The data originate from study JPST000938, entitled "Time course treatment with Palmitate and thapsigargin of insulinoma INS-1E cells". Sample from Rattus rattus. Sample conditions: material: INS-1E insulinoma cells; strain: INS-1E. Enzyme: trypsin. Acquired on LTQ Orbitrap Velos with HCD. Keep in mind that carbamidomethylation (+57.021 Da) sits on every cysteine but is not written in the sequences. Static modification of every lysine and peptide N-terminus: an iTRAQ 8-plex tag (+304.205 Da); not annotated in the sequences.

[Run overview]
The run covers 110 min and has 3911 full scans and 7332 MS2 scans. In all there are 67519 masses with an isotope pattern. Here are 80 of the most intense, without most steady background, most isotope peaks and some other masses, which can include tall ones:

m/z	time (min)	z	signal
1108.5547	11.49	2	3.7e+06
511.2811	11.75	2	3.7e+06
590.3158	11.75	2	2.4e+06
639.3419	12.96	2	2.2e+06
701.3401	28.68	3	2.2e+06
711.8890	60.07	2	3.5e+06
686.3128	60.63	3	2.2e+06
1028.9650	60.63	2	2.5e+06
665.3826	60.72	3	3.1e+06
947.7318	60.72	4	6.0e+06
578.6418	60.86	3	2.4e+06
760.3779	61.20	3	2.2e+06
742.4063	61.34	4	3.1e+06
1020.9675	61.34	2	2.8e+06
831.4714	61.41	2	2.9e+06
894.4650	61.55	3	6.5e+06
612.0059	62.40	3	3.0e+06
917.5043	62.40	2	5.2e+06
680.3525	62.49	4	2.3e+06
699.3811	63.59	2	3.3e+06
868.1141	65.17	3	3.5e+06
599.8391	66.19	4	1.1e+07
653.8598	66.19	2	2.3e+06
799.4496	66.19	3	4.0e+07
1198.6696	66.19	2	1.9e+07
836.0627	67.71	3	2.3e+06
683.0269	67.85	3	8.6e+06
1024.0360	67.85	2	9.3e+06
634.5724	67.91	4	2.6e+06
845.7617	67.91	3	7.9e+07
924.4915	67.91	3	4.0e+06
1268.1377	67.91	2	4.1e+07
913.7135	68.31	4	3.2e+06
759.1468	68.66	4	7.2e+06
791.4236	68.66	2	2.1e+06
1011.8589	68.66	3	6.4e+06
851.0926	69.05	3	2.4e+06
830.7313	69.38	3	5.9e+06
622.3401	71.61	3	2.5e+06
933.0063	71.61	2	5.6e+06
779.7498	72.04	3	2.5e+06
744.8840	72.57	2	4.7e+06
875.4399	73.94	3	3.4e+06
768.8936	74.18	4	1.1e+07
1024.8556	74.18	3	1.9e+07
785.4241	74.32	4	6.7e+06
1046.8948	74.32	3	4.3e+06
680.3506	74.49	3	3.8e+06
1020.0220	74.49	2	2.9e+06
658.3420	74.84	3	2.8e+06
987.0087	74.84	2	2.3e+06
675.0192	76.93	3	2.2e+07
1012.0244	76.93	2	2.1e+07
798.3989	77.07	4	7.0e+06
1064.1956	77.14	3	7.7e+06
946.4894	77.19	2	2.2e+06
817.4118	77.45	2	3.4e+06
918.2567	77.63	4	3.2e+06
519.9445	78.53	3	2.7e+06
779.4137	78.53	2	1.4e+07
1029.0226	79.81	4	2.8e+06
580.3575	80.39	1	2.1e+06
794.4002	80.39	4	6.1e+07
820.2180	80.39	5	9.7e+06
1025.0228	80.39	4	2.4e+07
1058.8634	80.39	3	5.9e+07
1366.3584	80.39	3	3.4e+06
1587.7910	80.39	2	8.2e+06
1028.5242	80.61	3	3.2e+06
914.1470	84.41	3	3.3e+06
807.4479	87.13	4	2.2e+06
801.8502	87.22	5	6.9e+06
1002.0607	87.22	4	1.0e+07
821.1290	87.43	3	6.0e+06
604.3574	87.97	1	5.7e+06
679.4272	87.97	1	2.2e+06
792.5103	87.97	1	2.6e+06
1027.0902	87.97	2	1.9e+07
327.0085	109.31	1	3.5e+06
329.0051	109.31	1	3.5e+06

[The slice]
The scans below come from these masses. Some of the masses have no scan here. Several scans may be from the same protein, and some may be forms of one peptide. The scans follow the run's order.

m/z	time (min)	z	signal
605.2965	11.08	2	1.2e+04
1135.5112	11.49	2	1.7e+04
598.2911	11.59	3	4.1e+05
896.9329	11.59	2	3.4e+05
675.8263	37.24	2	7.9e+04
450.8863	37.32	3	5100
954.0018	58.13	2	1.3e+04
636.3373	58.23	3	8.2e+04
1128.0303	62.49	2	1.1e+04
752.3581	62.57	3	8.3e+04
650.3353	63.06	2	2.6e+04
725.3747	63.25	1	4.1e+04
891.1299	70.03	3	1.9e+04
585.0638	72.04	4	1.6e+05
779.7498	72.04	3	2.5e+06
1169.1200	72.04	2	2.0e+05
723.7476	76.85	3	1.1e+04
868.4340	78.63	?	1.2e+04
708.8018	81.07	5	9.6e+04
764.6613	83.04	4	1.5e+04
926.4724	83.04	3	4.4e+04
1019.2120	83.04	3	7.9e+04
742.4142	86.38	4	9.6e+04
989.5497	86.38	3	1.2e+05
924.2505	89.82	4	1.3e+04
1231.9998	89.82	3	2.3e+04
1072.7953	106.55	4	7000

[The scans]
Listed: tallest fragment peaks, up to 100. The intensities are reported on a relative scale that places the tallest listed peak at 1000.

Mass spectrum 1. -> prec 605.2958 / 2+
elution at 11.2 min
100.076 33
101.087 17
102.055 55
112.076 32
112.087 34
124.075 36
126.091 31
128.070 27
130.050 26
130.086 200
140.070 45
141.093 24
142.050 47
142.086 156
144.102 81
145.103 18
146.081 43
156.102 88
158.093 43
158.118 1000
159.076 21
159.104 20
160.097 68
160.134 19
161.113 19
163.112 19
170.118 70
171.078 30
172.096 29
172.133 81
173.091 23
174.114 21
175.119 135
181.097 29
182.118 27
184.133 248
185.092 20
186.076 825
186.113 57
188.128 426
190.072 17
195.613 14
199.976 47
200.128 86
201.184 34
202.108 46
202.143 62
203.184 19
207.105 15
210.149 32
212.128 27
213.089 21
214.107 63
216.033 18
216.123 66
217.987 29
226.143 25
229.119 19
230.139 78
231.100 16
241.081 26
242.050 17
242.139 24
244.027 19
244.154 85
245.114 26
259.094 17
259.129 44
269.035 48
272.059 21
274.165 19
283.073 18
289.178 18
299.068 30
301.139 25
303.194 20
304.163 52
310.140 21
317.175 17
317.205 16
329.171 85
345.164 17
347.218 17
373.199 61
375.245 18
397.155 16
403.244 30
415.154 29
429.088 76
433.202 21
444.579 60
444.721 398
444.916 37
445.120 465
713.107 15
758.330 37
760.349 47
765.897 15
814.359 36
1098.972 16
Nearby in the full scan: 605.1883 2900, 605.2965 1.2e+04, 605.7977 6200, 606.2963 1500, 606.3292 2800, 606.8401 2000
Assignment: not identified

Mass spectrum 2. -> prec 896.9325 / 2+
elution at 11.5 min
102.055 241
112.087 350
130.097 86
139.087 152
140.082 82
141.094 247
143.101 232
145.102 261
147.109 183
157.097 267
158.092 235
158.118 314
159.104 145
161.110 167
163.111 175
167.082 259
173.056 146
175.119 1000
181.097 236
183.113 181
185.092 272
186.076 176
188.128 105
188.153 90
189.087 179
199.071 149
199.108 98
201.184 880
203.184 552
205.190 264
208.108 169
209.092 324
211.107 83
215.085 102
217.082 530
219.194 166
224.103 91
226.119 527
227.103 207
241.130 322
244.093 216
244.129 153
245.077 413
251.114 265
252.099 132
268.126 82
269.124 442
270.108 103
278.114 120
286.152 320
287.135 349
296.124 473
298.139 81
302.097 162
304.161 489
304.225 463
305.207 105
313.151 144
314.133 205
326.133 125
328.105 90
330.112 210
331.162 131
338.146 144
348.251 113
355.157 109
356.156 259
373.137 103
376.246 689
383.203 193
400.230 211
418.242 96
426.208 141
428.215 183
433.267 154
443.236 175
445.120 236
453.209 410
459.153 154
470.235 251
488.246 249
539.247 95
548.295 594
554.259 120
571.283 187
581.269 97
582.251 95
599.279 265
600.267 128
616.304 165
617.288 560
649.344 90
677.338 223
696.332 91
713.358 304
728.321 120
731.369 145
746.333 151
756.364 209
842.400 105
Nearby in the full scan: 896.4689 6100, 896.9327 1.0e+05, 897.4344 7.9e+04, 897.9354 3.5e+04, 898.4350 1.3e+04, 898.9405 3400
Assignment: AGDEVDEPSERER (99%)
Source protein: Zinc finger protein 512 (Zfp512, A0A8I6A0X6, Rattus norvegicus)
Assignments: 175.119 y1, 304.161 y2, 376.246 b1, 433.267 b2, 548.295 b3, 677.338 b4, 158.092 y1-NH3, 286.152 y2-H2O, 287.135 y2-NH3, 443.236 y3-NH3, 571.283 y4-H2O, 756.364 y6-NH3, 348.251 a1, 649.344 a4, 296.124 internal-EPS-H2O, 302.097 internal-GDE, 314.133 internal-EPS, 470.235 internal-PSER, 599.279 internal-PSERE, 102.055 immonium E, 112.087 immonium R-NH3, 305.207 cleaved tag

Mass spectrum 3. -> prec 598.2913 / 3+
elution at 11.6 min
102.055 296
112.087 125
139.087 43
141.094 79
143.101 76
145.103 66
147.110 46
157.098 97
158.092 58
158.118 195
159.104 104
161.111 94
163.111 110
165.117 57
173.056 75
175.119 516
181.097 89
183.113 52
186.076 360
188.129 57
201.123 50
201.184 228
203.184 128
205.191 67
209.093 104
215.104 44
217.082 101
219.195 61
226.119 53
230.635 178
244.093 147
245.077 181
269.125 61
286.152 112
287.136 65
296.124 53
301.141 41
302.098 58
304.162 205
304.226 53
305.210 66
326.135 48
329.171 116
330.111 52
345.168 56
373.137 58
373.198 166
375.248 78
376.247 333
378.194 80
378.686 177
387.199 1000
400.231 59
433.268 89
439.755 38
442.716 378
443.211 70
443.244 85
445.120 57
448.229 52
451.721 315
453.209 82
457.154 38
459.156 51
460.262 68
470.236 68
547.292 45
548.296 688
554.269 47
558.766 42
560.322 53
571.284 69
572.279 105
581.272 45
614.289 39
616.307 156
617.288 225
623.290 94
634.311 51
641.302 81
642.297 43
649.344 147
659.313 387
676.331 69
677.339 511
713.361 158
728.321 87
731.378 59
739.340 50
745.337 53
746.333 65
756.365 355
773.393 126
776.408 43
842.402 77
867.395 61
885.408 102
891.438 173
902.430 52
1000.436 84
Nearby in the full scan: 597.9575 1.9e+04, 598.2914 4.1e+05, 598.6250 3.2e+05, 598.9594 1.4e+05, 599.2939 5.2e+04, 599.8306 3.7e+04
The same neutral mass as scan 2, in a different charge state and at about the same time. Recurring here: scan 2's b1, b2, b3, b4, y1 and y2.
Assignment: AGDEVDEPSERER (99%)
Source protein: Zinc finger protein 512 (Zfp512, A0A8I6A0X6, Rattus norvegicus)
Assignments: 175.119 y1, 304.162 y2, 460.262 y3, 230.635 y3^2+, 676.331 y5, 773.393 y6, 387.199 y6^2+, 902.430 y7, 451.721 y7^2+, 558.766 y9^2+, 623.290 y10^2+, 376.247 b1, 433.268 b2, 548.296 b3, 677.339 b4, 776.408 b5, 891.438 b6, 158.092 y1-NH3, 286.152 y2-H2O, 287.136 y2-NH3, 443.244 y3-NH3, 571.284 y4-H2O, 572.279 y4-NH3, 756.365 y6-NH3, 378.194 y6-H2O^2+, 378.686 y6-NH3^2+, 885.408 y7-NH3, 442.716 y7-H2O^2+, 443.211 y7-NH3^2+, 1000.436 y8-NH3, 614.289 y10-H2O^2+, 649.344 a4, 173.056 internal-GD, 215.104 internal-VD, 217.082 internal-SE, 245.077 internal-DE, 302.098 internal-GDE, 470.236 internal-PSER, 102.055 immonium E, 112.087 immonium R-NH3, 305.210 cleaved tag

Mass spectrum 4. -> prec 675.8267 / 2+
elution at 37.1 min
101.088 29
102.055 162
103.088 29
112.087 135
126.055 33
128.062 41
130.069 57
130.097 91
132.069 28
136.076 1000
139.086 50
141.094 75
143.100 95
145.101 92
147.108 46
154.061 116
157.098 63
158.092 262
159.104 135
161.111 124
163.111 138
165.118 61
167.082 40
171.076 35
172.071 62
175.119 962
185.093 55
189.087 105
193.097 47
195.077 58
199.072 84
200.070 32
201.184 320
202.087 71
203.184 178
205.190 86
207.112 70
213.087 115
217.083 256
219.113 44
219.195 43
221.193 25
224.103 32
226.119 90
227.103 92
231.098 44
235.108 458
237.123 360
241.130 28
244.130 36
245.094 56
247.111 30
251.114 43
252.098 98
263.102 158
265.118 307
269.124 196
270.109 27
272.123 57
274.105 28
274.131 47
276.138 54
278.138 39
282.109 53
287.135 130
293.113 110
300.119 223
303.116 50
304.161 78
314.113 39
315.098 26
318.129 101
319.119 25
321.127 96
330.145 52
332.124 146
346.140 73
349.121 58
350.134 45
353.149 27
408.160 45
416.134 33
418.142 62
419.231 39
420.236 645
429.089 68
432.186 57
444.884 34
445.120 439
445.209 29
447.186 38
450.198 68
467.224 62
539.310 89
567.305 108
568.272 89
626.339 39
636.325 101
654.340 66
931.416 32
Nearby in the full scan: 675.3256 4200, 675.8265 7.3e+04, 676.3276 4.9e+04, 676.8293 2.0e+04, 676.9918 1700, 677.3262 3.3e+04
Assignment: DFSETYER (99%)
Source protein: Protein HEXIM1 (Hexim1, Q5M9G1, Rattus norvegicus)
Assignments: 175.119 y1, 304.161 y2, 467.224 y3, 568.272 y4, 931.416 y7, 420.236 b1, 567.305 b2, 654.340 b3, 158.092 y1-NH3, 287.135 y2-NH3, 450.198 y3-NH3, 636.325 b3-H2O, 539.310 a2, 626.339 a3, 300.119 internal-SET-H2O, 318.129 internal-SET, 102.055 immonium E, 112.087 immonium R-NH3, 136.076 immonium Y

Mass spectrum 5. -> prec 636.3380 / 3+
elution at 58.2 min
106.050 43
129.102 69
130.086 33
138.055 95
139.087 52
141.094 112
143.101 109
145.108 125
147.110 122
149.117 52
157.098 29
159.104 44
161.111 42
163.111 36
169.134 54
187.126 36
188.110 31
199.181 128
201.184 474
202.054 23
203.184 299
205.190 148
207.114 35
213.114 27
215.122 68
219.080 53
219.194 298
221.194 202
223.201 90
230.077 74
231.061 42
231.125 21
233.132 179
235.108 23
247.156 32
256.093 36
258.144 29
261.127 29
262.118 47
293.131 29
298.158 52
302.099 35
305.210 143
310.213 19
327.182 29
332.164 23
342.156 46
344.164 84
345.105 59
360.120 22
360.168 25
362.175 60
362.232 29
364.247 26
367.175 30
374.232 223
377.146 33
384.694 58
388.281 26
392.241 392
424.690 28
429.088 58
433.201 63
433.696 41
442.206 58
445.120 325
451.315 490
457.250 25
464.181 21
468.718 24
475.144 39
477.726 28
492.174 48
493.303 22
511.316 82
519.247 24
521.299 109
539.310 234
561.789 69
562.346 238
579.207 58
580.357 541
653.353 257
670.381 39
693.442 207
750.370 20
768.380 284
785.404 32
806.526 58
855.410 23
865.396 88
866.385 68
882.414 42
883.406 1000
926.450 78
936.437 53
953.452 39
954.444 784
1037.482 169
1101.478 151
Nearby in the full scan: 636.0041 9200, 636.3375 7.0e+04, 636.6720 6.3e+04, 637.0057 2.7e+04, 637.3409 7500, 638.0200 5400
Assignment: SFNDDAM[+15.9949]LIEK (99%)
Source protein: Methylcrotonoyl-CoA carboxylase subunit alpha, mitochondrial (Mccc1, Q5I0C3, Rattus norvegicus)
Assignments: 451.315 y1, 580.357 y2, 693.442 y3, 806.526 y4, 392.241 b1, 539.310 b2, 653.353 b3, 768.380 b4, 883.406 b5, 954.444 b6, 1101.478 b7, 562.346 y2-H2O, 521.299 b2-H2O, 750.370 b4-H2O, 865.396 b5-H2O, 866.385 b5-NH3, 936.437 b6-H2O, 1037.482 b7-CH4SO, 364.247 a1, 511.316 a2, 855.410 a5, 926.450 a6, 219.080 internal-AM[+15.9949], 230.077 internal-ND, 231.061 internal-DD, 233.132 internal-M[+15.9949]L-CO, 261.127 internal-M[+15.9949]L, 262.118 internal-FN, 302.099 internal-DDA, 332.164 internal-AM[+15.9949]L, 345.105 internal-NDD, 377.146 internal-FND, 492.174 internal-FNDD, 305.210 cleaved tag

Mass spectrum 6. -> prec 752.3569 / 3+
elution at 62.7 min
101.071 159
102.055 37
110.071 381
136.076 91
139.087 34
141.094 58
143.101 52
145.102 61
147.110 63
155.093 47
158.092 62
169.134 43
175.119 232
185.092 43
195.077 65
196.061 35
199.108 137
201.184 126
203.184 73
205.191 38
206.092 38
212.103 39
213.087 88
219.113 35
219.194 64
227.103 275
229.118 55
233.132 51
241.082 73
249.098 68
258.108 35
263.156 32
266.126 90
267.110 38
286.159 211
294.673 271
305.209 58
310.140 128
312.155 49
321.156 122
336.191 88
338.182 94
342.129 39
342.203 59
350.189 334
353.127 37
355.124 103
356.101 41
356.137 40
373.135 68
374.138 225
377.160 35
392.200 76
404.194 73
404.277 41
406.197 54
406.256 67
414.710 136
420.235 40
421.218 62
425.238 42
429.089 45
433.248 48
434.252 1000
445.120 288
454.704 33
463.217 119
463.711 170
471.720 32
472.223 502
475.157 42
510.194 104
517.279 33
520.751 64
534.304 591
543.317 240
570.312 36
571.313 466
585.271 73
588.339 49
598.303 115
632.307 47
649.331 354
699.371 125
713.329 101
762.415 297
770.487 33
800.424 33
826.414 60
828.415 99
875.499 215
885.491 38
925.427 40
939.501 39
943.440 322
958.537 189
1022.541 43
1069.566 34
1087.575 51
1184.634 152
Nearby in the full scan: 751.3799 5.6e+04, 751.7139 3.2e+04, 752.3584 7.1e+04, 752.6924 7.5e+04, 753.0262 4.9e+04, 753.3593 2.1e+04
Assignment: EHQEDPEM[+15.9949]LIDLM[+15.9949]YR (99%)
Source protein: Dedicator of cytokinesis 7 (Dock7, A0A8I6ACL2, Rattus norvegicus)
Assignments: 175.119 y1, 338.182 y2, 598.303 y4, 713.329 y5, 826.414 y6, 939.501 y7, 434.252 b1, 571.313 b2, 286.159 b2^2+, 699.371 b3, 350.189 b3^2+, 828.415 b4, 414.710 b4^2+, 943.440 b5, 472.223 b5^2+, 520.751 b6^2+, 585.271 b7^2+, 158.092 y1-NH3, 321.156 y2-NH3, 421.218 y3-CH4SO, 534.304 y4-CH4SO, 649.331 y5-CH4SO, 762.415 y6-CH4SO, 875.499 y7-CH4SO, 1022.541 y8-CH4SO, 406.197 b4-NH3^2+, 925.427 b5-H2O, 463.217 b5-H2O^2+, 463.711 b5-NH3^2+, 406.256 a1, 543.317 a2, 800.424 a4, 185.092 internal-DP-CO, 199.108 internal-PE-CO, 213.087 internal-DP, 227.103 internal-PE, 229.118 internal-ID, 258.108 internal-QE, 266.126 internal-HQ, 342.129 internal-EDP, 342.203 internal-LID, 355.124 internal-QED-H2O, 373.135 internal-QED, 374.138 internal-PEM[+15.9949], 510.194 internal-HQED, 101.071 immonium Q, 102.055 immonium E, 110.071 immonium H, 136.076 immonium Y, 305.209 cleaved tag

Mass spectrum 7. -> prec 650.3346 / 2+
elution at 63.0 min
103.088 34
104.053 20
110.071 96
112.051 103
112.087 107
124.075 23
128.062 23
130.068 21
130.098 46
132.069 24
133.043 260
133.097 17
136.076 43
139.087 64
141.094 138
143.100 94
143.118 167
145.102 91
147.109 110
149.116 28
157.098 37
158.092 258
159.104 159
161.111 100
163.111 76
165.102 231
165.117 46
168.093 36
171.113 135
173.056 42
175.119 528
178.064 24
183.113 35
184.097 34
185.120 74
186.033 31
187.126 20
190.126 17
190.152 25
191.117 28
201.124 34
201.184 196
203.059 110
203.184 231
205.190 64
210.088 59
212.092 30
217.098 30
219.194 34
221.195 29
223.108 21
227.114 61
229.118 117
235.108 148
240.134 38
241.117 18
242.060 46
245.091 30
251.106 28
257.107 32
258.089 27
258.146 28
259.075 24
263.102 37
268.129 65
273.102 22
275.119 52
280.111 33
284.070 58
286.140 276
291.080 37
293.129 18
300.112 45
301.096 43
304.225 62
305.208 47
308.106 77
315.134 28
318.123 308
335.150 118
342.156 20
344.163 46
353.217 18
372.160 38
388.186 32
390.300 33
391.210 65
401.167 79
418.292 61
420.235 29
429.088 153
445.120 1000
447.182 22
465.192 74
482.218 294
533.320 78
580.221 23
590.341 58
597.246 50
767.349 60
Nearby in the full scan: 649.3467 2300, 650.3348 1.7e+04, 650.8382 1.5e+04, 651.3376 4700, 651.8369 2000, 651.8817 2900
Assignment: IDGLDFCR (99%)
Source protein: Histone acetyltransferase KAT6A (Kat6a, Q5TKR9, Rattus norvegicus)
Assignments: 175.119 y1, 335.150 y2, 482.218 y3, 597.246 y4, 767.349 y6, 418.292 b1, 533.320 b2, 590.341 b3, 158.092 y1-NH3, 318.123 y2-NH3, 465.192 y3-NH3, 580.221 y4-NH3, 390.300 a1, 286.140 internal-DGL, 401.167 internal-DGLD, 112.087 immonium R-NH3, 133.043 immonium C(cam), 305.208 cleaved tag

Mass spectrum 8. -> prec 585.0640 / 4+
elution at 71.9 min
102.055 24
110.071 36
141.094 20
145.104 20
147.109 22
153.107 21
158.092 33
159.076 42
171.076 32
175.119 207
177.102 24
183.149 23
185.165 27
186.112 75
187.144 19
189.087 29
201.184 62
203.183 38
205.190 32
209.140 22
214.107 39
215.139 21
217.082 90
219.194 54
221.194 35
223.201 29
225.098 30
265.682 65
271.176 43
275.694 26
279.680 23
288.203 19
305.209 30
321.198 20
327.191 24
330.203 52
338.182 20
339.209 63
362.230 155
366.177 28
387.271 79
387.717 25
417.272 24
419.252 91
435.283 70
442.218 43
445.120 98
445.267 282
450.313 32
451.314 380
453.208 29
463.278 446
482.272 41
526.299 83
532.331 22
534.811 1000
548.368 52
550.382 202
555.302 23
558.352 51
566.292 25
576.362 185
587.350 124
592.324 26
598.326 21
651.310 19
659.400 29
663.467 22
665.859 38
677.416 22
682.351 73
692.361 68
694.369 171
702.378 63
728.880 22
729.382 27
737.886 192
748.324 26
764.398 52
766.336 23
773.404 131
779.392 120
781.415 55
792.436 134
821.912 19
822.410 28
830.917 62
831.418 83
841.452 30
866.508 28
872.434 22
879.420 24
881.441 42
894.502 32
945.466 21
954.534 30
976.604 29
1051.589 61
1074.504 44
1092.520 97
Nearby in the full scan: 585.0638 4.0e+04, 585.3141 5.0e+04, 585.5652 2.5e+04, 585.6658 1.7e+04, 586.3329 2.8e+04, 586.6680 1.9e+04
Assignment: GTITDASGFDPLRDAEVLR (99%)
Source protein: Annexin (Anxa11, F7FLB7, Rattus norvegicus)
Assignments: 175.119 y1, 288.203 y2, 387.271 y3, 587.350 y5, 702.378 y6, 534.811 y9^2+, 592.324 y10^2+, 665.859 y11^2+, 694.369 y12^2+, 737.886 y13^2+, 773.404 y14^2+, 830.917 y15^2+, 881.441 y16^2+, 362.230 b1, 463.278 b2, 576.362 b3, 677.416 b4, 792.436 b5, 158.092 y1-NH3, 271.176 y2-NH3, 841.452 y7-NH3, 954.534 y8-NH3, 1051.589 y9-NH3, 526.299 y9-NH3^2+, 728.880 y13-H2O^2+, 764.398 y14-H2O^2+, 821.912 y15-H2O^2+, 822.410 y15-NH3^2+, 872.434 y16-H2O^2+, 445.267 b2-H2O, 558.352 b3-H2O, 659.400 b4-H2O, 435.283 a2, 548.368 a3, 159.076 internal-AS, 187.144 internal-TI-CO, 189.087 internal-TD-CO, 215.139 internal-TI, 217.082 internal-TD, 482.272 internal-DPLR, 682.351 internal-PLRDAE, 102.055 immonium E, 305.209 cleaved tag, 729.382 y13-H2O^2+ isotope, 831.418 y15^2+ isotope

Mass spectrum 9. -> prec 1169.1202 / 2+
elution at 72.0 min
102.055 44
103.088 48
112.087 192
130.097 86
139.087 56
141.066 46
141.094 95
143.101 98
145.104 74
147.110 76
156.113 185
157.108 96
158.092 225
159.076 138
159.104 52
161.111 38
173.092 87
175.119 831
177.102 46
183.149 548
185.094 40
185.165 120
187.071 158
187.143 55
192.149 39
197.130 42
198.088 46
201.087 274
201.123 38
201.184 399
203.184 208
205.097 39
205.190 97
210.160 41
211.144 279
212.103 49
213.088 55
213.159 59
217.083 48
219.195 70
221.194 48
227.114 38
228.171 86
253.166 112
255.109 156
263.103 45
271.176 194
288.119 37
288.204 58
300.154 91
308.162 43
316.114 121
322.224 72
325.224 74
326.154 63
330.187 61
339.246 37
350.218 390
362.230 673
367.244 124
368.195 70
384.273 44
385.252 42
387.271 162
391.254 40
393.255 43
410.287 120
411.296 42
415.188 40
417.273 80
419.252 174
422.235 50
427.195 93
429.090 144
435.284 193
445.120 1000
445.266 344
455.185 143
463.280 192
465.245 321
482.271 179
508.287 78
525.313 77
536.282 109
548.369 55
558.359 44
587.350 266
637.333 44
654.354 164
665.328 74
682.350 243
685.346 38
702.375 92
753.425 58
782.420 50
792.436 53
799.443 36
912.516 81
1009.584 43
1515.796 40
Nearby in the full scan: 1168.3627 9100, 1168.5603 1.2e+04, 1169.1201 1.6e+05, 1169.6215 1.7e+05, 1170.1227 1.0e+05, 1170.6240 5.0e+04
Same neutral mass as scan 8, in a different charge state and at about the same time. Recurring here: that scan's b1, b2, b5, y1, y2, y3, y5 and y6.
Assignment: GTITDASGFDPLRDAEVLR (90%)
Source protein: Annexin (Anxa11, F7FLB7, Rattus norvegicus)
Assignments: 175.119 y1, 288.204 y2, 387.271 y3, 587.350 y5, 702.375 y6, 362.230 b1, 463.280 b2, 792.436 b5, 157.108 y1-H2O, 158.092 y1-NH3, 271.176 y2-NH3, 685.346 y6-NH3, 445.266 b2-H2O, 558.359 b3-H2O, 435.284 a2, 548.369 a3, 288.119 internal-TDA, 300.154 internal-AEV, 316.114 internal-DAE, 367.244 internal-PLR, 415.188 internal-DAEV, 482.271 internal-DPLR, 682.350 internal-PLRDAE, 102.055 immonium E, 112.087 immonium R-NH3

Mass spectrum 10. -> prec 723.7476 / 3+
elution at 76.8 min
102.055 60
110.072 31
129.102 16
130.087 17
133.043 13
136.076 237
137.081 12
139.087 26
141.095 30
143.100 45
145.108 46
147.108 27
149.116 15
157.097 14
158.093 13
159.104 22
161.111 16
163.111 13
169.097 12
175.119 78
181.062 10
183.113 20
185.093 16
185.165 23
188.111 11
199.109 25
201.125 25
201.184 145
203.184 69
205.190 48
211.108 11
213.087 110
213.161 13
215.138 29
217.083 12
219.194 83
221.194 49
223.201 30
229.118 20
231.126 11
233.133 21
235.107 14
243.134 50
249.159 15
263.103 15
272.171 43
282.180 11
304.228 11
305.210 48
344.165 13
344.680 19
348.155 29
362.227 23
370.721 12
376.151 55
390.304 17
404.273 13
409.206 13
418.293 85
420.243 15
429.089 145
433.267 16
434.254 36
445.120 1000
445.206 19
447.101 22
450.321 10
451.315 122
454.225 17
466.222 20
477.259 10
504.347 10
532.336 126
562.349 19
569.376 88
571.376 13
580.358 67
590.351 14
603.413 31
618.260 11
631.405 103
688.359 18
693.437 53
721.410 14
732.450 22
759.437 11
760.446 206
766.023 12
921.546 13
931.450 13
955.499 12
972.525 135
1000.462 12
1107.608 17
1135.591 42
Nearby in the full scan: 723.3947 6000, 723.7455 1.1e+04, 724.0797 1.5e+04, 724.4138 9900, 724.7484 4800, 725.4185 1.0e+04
Assignment: LNVEPDYLEVLEK (99%)
Source protein: SLIT and NTRK-like family, member 5 (Slitrk5, M0R9U3, Rattus norvegicus)
Assignments: 451.315 y1, 580.358 y2, 693.437 y3, 921.546 y5, 418.293 b1, 532.336 b2, 631.405 b3, 760.446 b4, 972.525 b6, 1135.591 b7, 562.349 y2-H2O, 590.351 y7-H2O^2+, 955.499 b6-NH3, 390.304 a1, 504.347 a2, 603.413 a3, 732.450 a4, 376.151 internal-PDY, 102.055 immonium E, 136.076 immonium Y, 305.210 cleaved tag, 137.081 immonium Y isotope

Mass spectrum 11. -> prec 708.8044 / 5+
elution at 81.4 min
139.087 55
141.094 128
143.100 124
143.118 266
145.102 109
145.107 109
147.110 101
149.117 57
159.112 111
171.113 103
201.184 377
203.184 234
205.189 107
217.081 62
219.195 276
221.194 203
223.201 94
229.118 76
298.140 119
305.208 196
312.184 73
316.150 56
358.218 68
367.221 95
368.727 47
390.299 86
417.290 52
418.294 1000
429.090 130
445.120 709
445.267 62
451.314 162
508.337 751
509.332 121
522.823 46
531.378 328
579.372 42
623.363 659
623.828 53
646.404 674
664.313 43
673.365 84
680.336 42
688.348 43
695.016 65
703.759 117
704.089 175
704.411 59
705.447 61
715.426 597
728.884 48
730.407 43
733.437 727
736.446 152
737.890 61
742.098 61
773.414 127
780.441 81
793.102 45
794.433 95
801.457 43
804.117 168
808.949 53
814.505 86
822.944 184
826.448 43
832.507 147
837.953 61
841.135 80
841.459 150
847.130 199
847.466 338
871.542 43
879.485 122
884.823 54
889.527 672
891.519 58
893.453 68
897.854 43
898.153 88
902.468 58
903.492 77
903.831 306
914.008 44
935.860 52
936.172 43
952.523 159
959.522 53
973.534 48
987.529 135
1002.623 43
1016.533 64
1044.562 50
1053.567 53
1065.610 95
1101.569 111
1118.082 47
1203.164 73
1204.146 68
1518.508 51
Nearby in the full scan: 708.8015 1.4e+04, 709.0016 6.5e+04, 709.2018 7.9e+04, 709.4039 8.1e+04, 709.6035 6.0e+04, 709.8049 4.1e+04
Assignment: ILDSVGIEADDERLNKVISELNGK (99%)
Source protein: Large ribosomal subunit protein P2 (Rplp2, P02401, Rattus norvegicus)
Assignments: 451.314 y1, 508.337 y2, 903.492 y19^3+, 418.294 b1, 531.378 b2, 646.404 b3, 733.437 b4, 832.507 b5, 889.527 b6, 1002.623 b7, 793.102 b16^3+, 935.860 b20^3+, 973.534 b21^3+, 847.466 y5-NH3, 715.426 b4-H2O, 814.505 b5-H2O, 390.299 a1, 705.447 a4, 298.140 internal-LDS-H2O, 316.150 internal-LDS, 305.208 cleaved tag, 509.332 y2 isotope

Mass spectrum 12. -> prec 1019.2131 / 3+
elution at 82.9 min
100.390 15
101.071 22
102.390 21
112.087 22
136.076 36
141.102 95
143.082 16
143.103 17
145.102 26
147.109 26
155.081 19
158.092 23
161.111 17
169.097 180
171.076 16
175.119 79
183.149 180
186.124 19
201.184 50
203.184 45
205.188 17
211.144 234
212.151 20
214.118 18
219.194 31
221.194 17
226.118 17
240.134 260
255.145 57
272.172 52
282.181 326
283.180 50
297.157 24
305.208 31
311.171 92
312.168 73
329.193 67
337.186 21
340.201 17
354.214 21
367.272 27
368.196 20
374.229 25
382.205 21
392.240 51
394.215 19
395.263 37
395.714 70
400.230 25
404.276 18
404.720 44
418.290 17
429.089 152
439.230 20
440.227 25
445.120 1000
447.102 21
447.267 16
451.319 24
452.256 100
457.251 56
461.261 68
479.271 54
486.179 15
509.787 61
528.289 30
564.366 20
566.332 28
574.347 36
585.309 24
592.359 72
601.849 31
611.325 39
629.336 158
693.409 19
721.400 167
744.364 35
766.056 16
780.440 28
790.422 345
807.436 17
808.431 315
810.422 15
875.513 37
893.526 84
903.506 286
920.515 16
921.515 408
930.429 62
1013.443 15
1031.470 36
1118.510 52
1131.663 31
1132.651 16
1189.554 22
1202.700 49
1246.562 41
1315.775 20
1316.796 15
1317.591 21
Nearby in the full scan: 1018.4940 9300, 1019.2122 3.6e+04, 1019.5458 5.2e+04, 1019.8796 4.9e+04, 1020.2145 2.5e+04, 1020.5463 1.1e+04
Assignment: SSLESIPLALLPAAAAGASTGEDTAGAGPR (99%)
Source protein: Exocyst complex component 8 (Exoc8, O54924, Rattus norvegicus)
Assignments: 175.119 y1, 272.172 y2, 329.193 y3, 400.230 y4, 457.251 y5, 528.289 y6, 629.336 y7, 744.364 y8, 930.429 y10, 1031.470 y11, 1118.510 y12, 1189.554 y13, 1246.562 y14, 1317.591 y15, 392.240 b1, 479.271 b2, 592.359 b3, 721.400 b4, 808.431 b5, 921.515 b6, 1131.663 b8, 1202.700 b9, 1315.775 b10, 158.092 y1-NH3, 255.145 y2-NH3, 312.168 y3-NH3, 440.227 y5-NH3, 611.325 y7-H2O, 461.261 b2-H2O, 574.347 b3-H2O, 790.422 b5-H2O, 903.506 b6-H2O, 564.366 a3, 693.409 a4, 780.440 a5, 893.526 a6, 141.102 internal-PA-CO, 143.082 internal-AA, 155.081 internal-GP, 169.097 internal-PA, 183.149 internal-IP-CO, 211.144 internal-IP, 214.118 internal-AAA, 226.118 internal-AGP, 240.134 internal-PAA, 282.181 internal-PLA, 311.171 internal-PAAA, 382.205 internal-PAAAA, 395.263 internal-IPLA, 439.230 internal-PAAAAG, 112.087 immonium R-NH3, 305.208 cleaved tag, 212.151 internal-IP isotope, 283.180 internal-PLA isotope, 1132.651 b8 isotope, 1316.796 b10 isotope

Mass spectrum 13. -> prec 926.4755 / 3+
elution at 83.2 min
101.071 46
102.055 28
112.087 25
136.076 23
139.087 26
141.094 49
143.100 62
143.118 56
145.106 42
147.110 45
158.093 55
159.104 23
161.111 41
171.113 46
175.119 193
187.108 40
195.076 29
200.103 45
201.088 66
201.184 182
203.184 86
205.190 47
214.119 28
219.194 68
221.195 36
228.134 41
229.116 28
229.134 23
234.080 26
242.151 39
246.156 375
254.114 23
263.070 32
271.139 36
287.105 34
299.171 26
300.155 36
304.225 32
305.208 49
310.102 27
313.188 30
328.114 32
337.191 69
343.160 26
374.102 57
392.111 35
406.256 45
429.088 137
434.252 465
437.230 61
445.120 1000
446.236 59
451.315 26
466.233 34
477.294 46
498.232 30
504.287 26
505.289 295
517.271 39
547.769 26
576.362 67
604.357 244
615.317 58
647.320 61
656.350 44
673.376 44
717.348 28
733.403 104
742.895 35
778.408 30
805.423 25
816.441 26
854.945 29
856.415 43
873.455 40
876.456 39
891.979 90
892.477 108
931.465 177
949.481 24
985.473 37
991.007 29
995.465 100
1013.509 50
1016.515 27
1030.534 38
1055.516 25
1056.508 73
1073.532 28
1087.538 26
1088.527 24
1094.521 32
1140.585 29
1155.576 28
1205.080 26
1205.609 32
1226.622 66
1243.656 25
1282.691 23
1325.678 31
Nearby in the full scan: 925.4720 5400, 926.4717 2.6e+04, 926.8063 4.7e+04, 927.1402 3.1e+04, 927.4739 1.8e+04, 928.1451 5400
Assignment: EAVEM[+15.9949]DVQAAAVAVAEAEARAEAR (99%)
Source protein: Trophinin (AABR07037520.1, M0R5Z6, Rattus norvegicus)
Assignments: 175.119 y1, 246.156 y2, 446.236 y4, 673.376 y6, 337.191 y6^2+, 873.455 y8, 437.230 y8^2+, 1073.532 y10, 1243.656 y12, 742.895 y15^2+, 778.408 y16^2+, 891.979 y18^2+, 949.481 y19^2+, 1087.538 y21^2+, 434.252 b1, 505.289 b2, 604.357 b3, 733.403 b4, 995.465 b6, 1094.521 b7, 158.093 y1-NH3, 229.134 y2-NH3, 656.350 y6-NH3, 856.415 y8-NH3, 985.473 y9-NH3, 1055.516 y10-H2O, 1056.508 y10-NH3, 1155.576 y11-NH3, 1226.622 y12-NH3, 1325.678 y13-NH3, 816.441 b5-CH4SO, 931.465 b6-CH4SO, 1030.534 b7-CH4SO, 406.256 a1, 477.294 a2, 576.362 a3, 143.118 internal-AV-CO, 171.113 internal-AV, 200.103 internal-QA, 201.088 internal-AE, 214.119 internal-AAA, 228.134 internal-VQ, 229.116 internal-VE, 242.151 internal-AAV, 263.070 internal-M[+15.9949]D, 271.139 internal-QAA, 299.171 internal-VQA, 300.155 internal-AVE, 313.188 internal-AAAV, 343.160 internal-DVQ, 374.102 internal-EM[+15.9949]D-H2O, 392.111 internal-EM[+15.9949]D, 101.071 immonium Q, 102.055 immonium E, 112.087 immonium R-NH3, 305.208 cleaved tag, 892.477 y18^2+ isotope

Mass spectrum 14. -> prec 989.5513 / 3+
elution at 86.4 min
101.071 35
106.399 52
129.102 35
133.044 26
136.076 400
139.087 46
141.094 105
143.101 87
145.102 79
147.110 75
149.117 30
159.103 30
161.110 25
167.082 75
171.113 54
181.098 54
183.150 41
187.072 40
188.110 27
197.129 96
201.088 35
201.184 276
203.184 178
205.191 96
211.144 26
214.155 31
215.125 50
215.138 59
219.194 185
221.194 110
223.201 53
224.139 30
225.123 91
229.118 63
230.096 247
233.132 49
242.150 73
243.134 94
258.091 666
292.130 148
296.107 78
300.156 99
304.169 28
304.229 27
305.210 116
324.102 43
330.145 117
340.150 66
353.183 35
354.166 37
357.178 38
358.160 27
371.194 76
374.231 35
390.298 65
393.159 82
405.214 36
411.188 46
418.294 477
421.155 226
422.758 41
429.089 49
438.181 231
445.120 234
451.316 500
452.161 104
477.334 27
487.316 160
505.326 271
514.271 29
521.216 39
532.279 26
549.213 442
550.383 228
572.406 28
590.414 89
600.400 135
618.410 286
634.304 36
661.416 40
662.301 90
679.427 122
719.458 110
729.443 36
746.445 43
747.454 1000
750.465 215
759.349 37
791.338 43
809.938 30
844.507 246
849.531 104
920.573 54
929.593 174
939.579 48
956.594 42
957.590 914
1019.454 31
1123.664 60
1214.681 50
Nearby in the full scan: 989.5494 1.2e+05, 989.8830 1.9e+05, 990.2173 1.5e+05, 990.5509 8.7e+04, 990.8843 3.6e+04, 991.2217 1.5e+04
Assignment: LSLEPLPCYQLELDAAVAEVK (99%)
Source protein: NudC domain-containing protein 1 (Nudcd1, A0A9K3Y8F7, Rattus norvegicus)
Assignments: 451.316 y1, 550.383 y2, 679.427 y3, 750.465 y4, 849.531 y5, 920.573 y6, 418.294 b1, 505.326 b2, 618.410 b3, 747.454 b4, 844.507 b5, 957.590 b6, 1214.681 b8, 661.416 y3-H2O, 487.316 b2-H2O, 600.400 b3-H2O, 729.443 b4-H2O, 939.579 b6-H2O, 390.298 a1, 477.334 a2, 590.414 a3, 719.458 a4, 929.593 a6, 171.113 internal-AV, 183.150 internal-PL-CO, 187.072 internal-DA, 201.088 internal-AE, 211.144 internal-PL, 214.155 internal-QL-CO, 215.138 internal-LE-CO, 225.123 internal-LE-H2O, 229.118 internal-LD, 230.096 internal-PC-CO, 242.150 internal-QL, 243.134 internal-LE, 258.091 internal-PC, 292.130 internal-YQ, 296.107 internal-CY-CO, 300.156 internal-LDA, 324.102 internal-CY, 340.150 internal-ELD-H2O, 353.183 internal-QLE-H2O, 357.178 internal-DAAV, 358.160 internal-ELD, 371.194 internal-QLE, 405.214 internal-YQL, 421.155 internal-PCY, 452.161 internal-CYQ, 549.213 internal-PCYQ, 662.301 internal-PCYQL, 759.349 internal-PLPCYQ, 791.338 internal-PCYQLE, 101.071 immonium Q, 133.044 immonium C(cam), 136.076 immonium Y, 305.210 cleaved tag

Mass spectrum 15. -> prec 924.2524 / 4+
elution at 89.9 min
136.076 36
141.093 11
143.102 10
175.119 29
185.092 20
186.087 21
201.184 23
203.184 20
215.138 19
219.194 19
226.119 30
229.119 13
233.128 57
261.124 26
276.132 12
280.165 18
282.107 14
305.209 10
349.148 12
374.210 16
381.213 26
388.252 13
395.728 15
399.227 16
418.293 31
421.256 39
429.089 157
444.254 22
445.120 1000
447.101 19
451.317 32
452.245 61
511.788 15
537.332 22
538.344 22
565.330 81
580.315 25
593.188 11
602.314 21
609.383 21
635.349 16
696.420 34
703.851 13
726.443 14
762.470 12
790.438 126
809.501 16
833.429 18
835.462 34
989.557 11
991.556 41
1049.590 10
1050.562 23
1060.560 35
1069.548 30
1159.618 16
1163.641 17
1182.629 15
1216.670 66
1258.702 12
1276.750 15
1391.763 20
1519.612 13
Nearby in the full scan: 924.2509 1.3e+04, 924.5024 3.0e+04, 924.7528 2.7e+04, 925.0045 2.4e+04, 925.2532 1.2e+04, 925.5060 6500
Assignment: M[+15.9949]LPQPYLLDPSITLGQYVQPQGVTVVDFVR (90%)
Source protein: Elongation factor Ts, mitochondrial (Tsfm, Q9QYU2, Rattus norvegicus)
Assignments: 175.119 y1, 421.256 y3, 635.349 y5, 835.462 y7, 991.556 y9, 1216.670 y11, 452.245 b1, 565.330 b2, 790.438 b4, 1050.562 b6, 1163.641 b7, 1276.750 b8, 1391.763 b9, 726.443 b4-CH4SO, 1258.702 b8-H2O, 537.332 a2, 349.148 internal-GQY, 374.210 internal-PYL, 399.227 internal-PSIT, 602.314 internal-PYLLD, 136.076 immonium Y, 305.209 cleaved tag

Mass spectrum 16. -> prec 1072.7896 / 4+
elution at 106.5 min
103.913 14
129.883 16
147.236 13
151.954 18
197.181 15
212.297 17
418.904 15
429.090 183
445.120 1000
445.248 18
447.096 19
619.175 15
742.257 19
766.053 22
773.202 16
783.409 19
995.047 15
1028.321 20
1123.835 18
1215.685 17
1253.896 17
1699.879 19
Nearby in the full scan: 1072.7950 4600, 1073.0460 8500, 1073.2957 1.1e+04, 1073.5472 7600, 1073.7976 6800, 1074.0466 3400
Assignment: unknown

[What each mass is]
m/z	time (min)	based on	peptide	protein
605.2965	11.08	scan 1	unknown	-
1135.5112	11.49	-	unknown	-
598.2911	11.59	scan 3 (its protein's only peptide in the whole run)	AGDEVDEPSERER	Zfp512 (rests on one peptide)
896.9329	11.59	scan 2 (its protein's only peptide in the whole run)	AGDEVDEPSERER	Zfp512 (rests on one peptide)
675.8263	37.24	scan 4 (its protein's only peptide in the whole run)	DFSETYER	Hexim1 (rests on one peptide)
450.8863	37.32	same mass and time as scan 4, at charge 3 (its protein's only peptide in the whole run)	DFSETYER	Hexim1 (rests on one peptide)
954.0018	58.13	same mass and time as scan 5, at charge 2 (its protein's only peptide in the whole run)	SFNDDAM[+15.9949]LIEK	Mccc1 (rests on one peptide)
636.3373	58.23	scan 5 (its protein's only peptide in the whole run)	SFNDDAM[+15.9949]LIEK	Mccc1 (rests on one peptide)
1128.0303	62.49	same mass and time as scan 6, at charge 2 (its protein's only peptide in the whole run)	EHQEDPEM[+15.9949]LIDLM[+15.9949]YR	Dock7 (rests on one peptide)
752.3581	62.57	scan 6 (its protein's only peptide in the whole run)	EHQEDPEM[+15.9949]LIDLM[+15.9949]YR	Dock7 (rests on one peptide)
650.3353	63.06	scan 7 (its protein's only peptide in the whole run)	IDGLDFCR	Kat6a (rests on one peptide)
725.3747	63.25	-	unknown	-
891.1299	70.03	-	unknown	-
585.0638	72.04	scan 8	GTITDASGFDPLRDAEVLR	Anxa11
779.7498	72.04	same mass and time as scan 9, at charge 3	GTITDASGFDPLRDAEVLR	Anxa11
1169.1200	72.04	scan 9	GTITDASGFDPLRDAEVLR	Anxa11
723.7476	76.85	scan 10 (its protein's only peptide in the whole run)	LNVEPDYLEVLEK	Slitrk5 (rests on one peptide)
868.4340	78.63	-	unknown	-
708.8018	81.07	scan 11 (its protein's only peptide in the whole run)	ILDSVGIEADDERLNKVISELNGK	Rplp2 (rests on one peptide)
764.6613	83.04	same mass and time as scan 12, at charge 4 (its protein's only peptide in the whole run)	SSLESIPLALLPAAAAGASTGEDTAGAGPR	Exoc8 (rests on one peptide)
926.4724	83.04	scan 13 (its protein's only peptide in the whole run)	EAVEM[+15.9949]DVQAAAVAVAEAEARAEAR	Trophinin (M0R5Z6) (rests on one peptide)
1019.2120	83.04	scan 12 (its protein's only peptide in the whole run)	SSLESIPLALLPAAAAGASTGEDTAGAGPR	Exoc8 (rests on one peptide)
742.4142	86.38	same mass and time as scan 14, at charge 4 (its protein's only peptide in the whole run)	LSLEPLPCYQLELDAAVAEVK	Nudcd1 (rests on one peptide)
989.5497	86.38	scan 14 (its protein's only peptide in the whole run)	LSLEPLPCYQLELDAAVAEVK	Nudcd1 (rests on one peptide)
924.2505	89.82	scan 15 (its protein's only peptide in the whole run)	M[+15.9949]LPQPYLLDPSITLGQYVQPQGVTVVDFVR	Tsfm (rests on one peptide)
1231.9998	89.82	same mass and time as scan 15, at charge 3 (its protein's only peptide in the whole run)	M[+15.9949]LPQPYLLDPSITLGQYVQPQGVTVVDFVR	Tsfm (rests on one peptide)
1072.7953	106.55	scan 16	unknown	-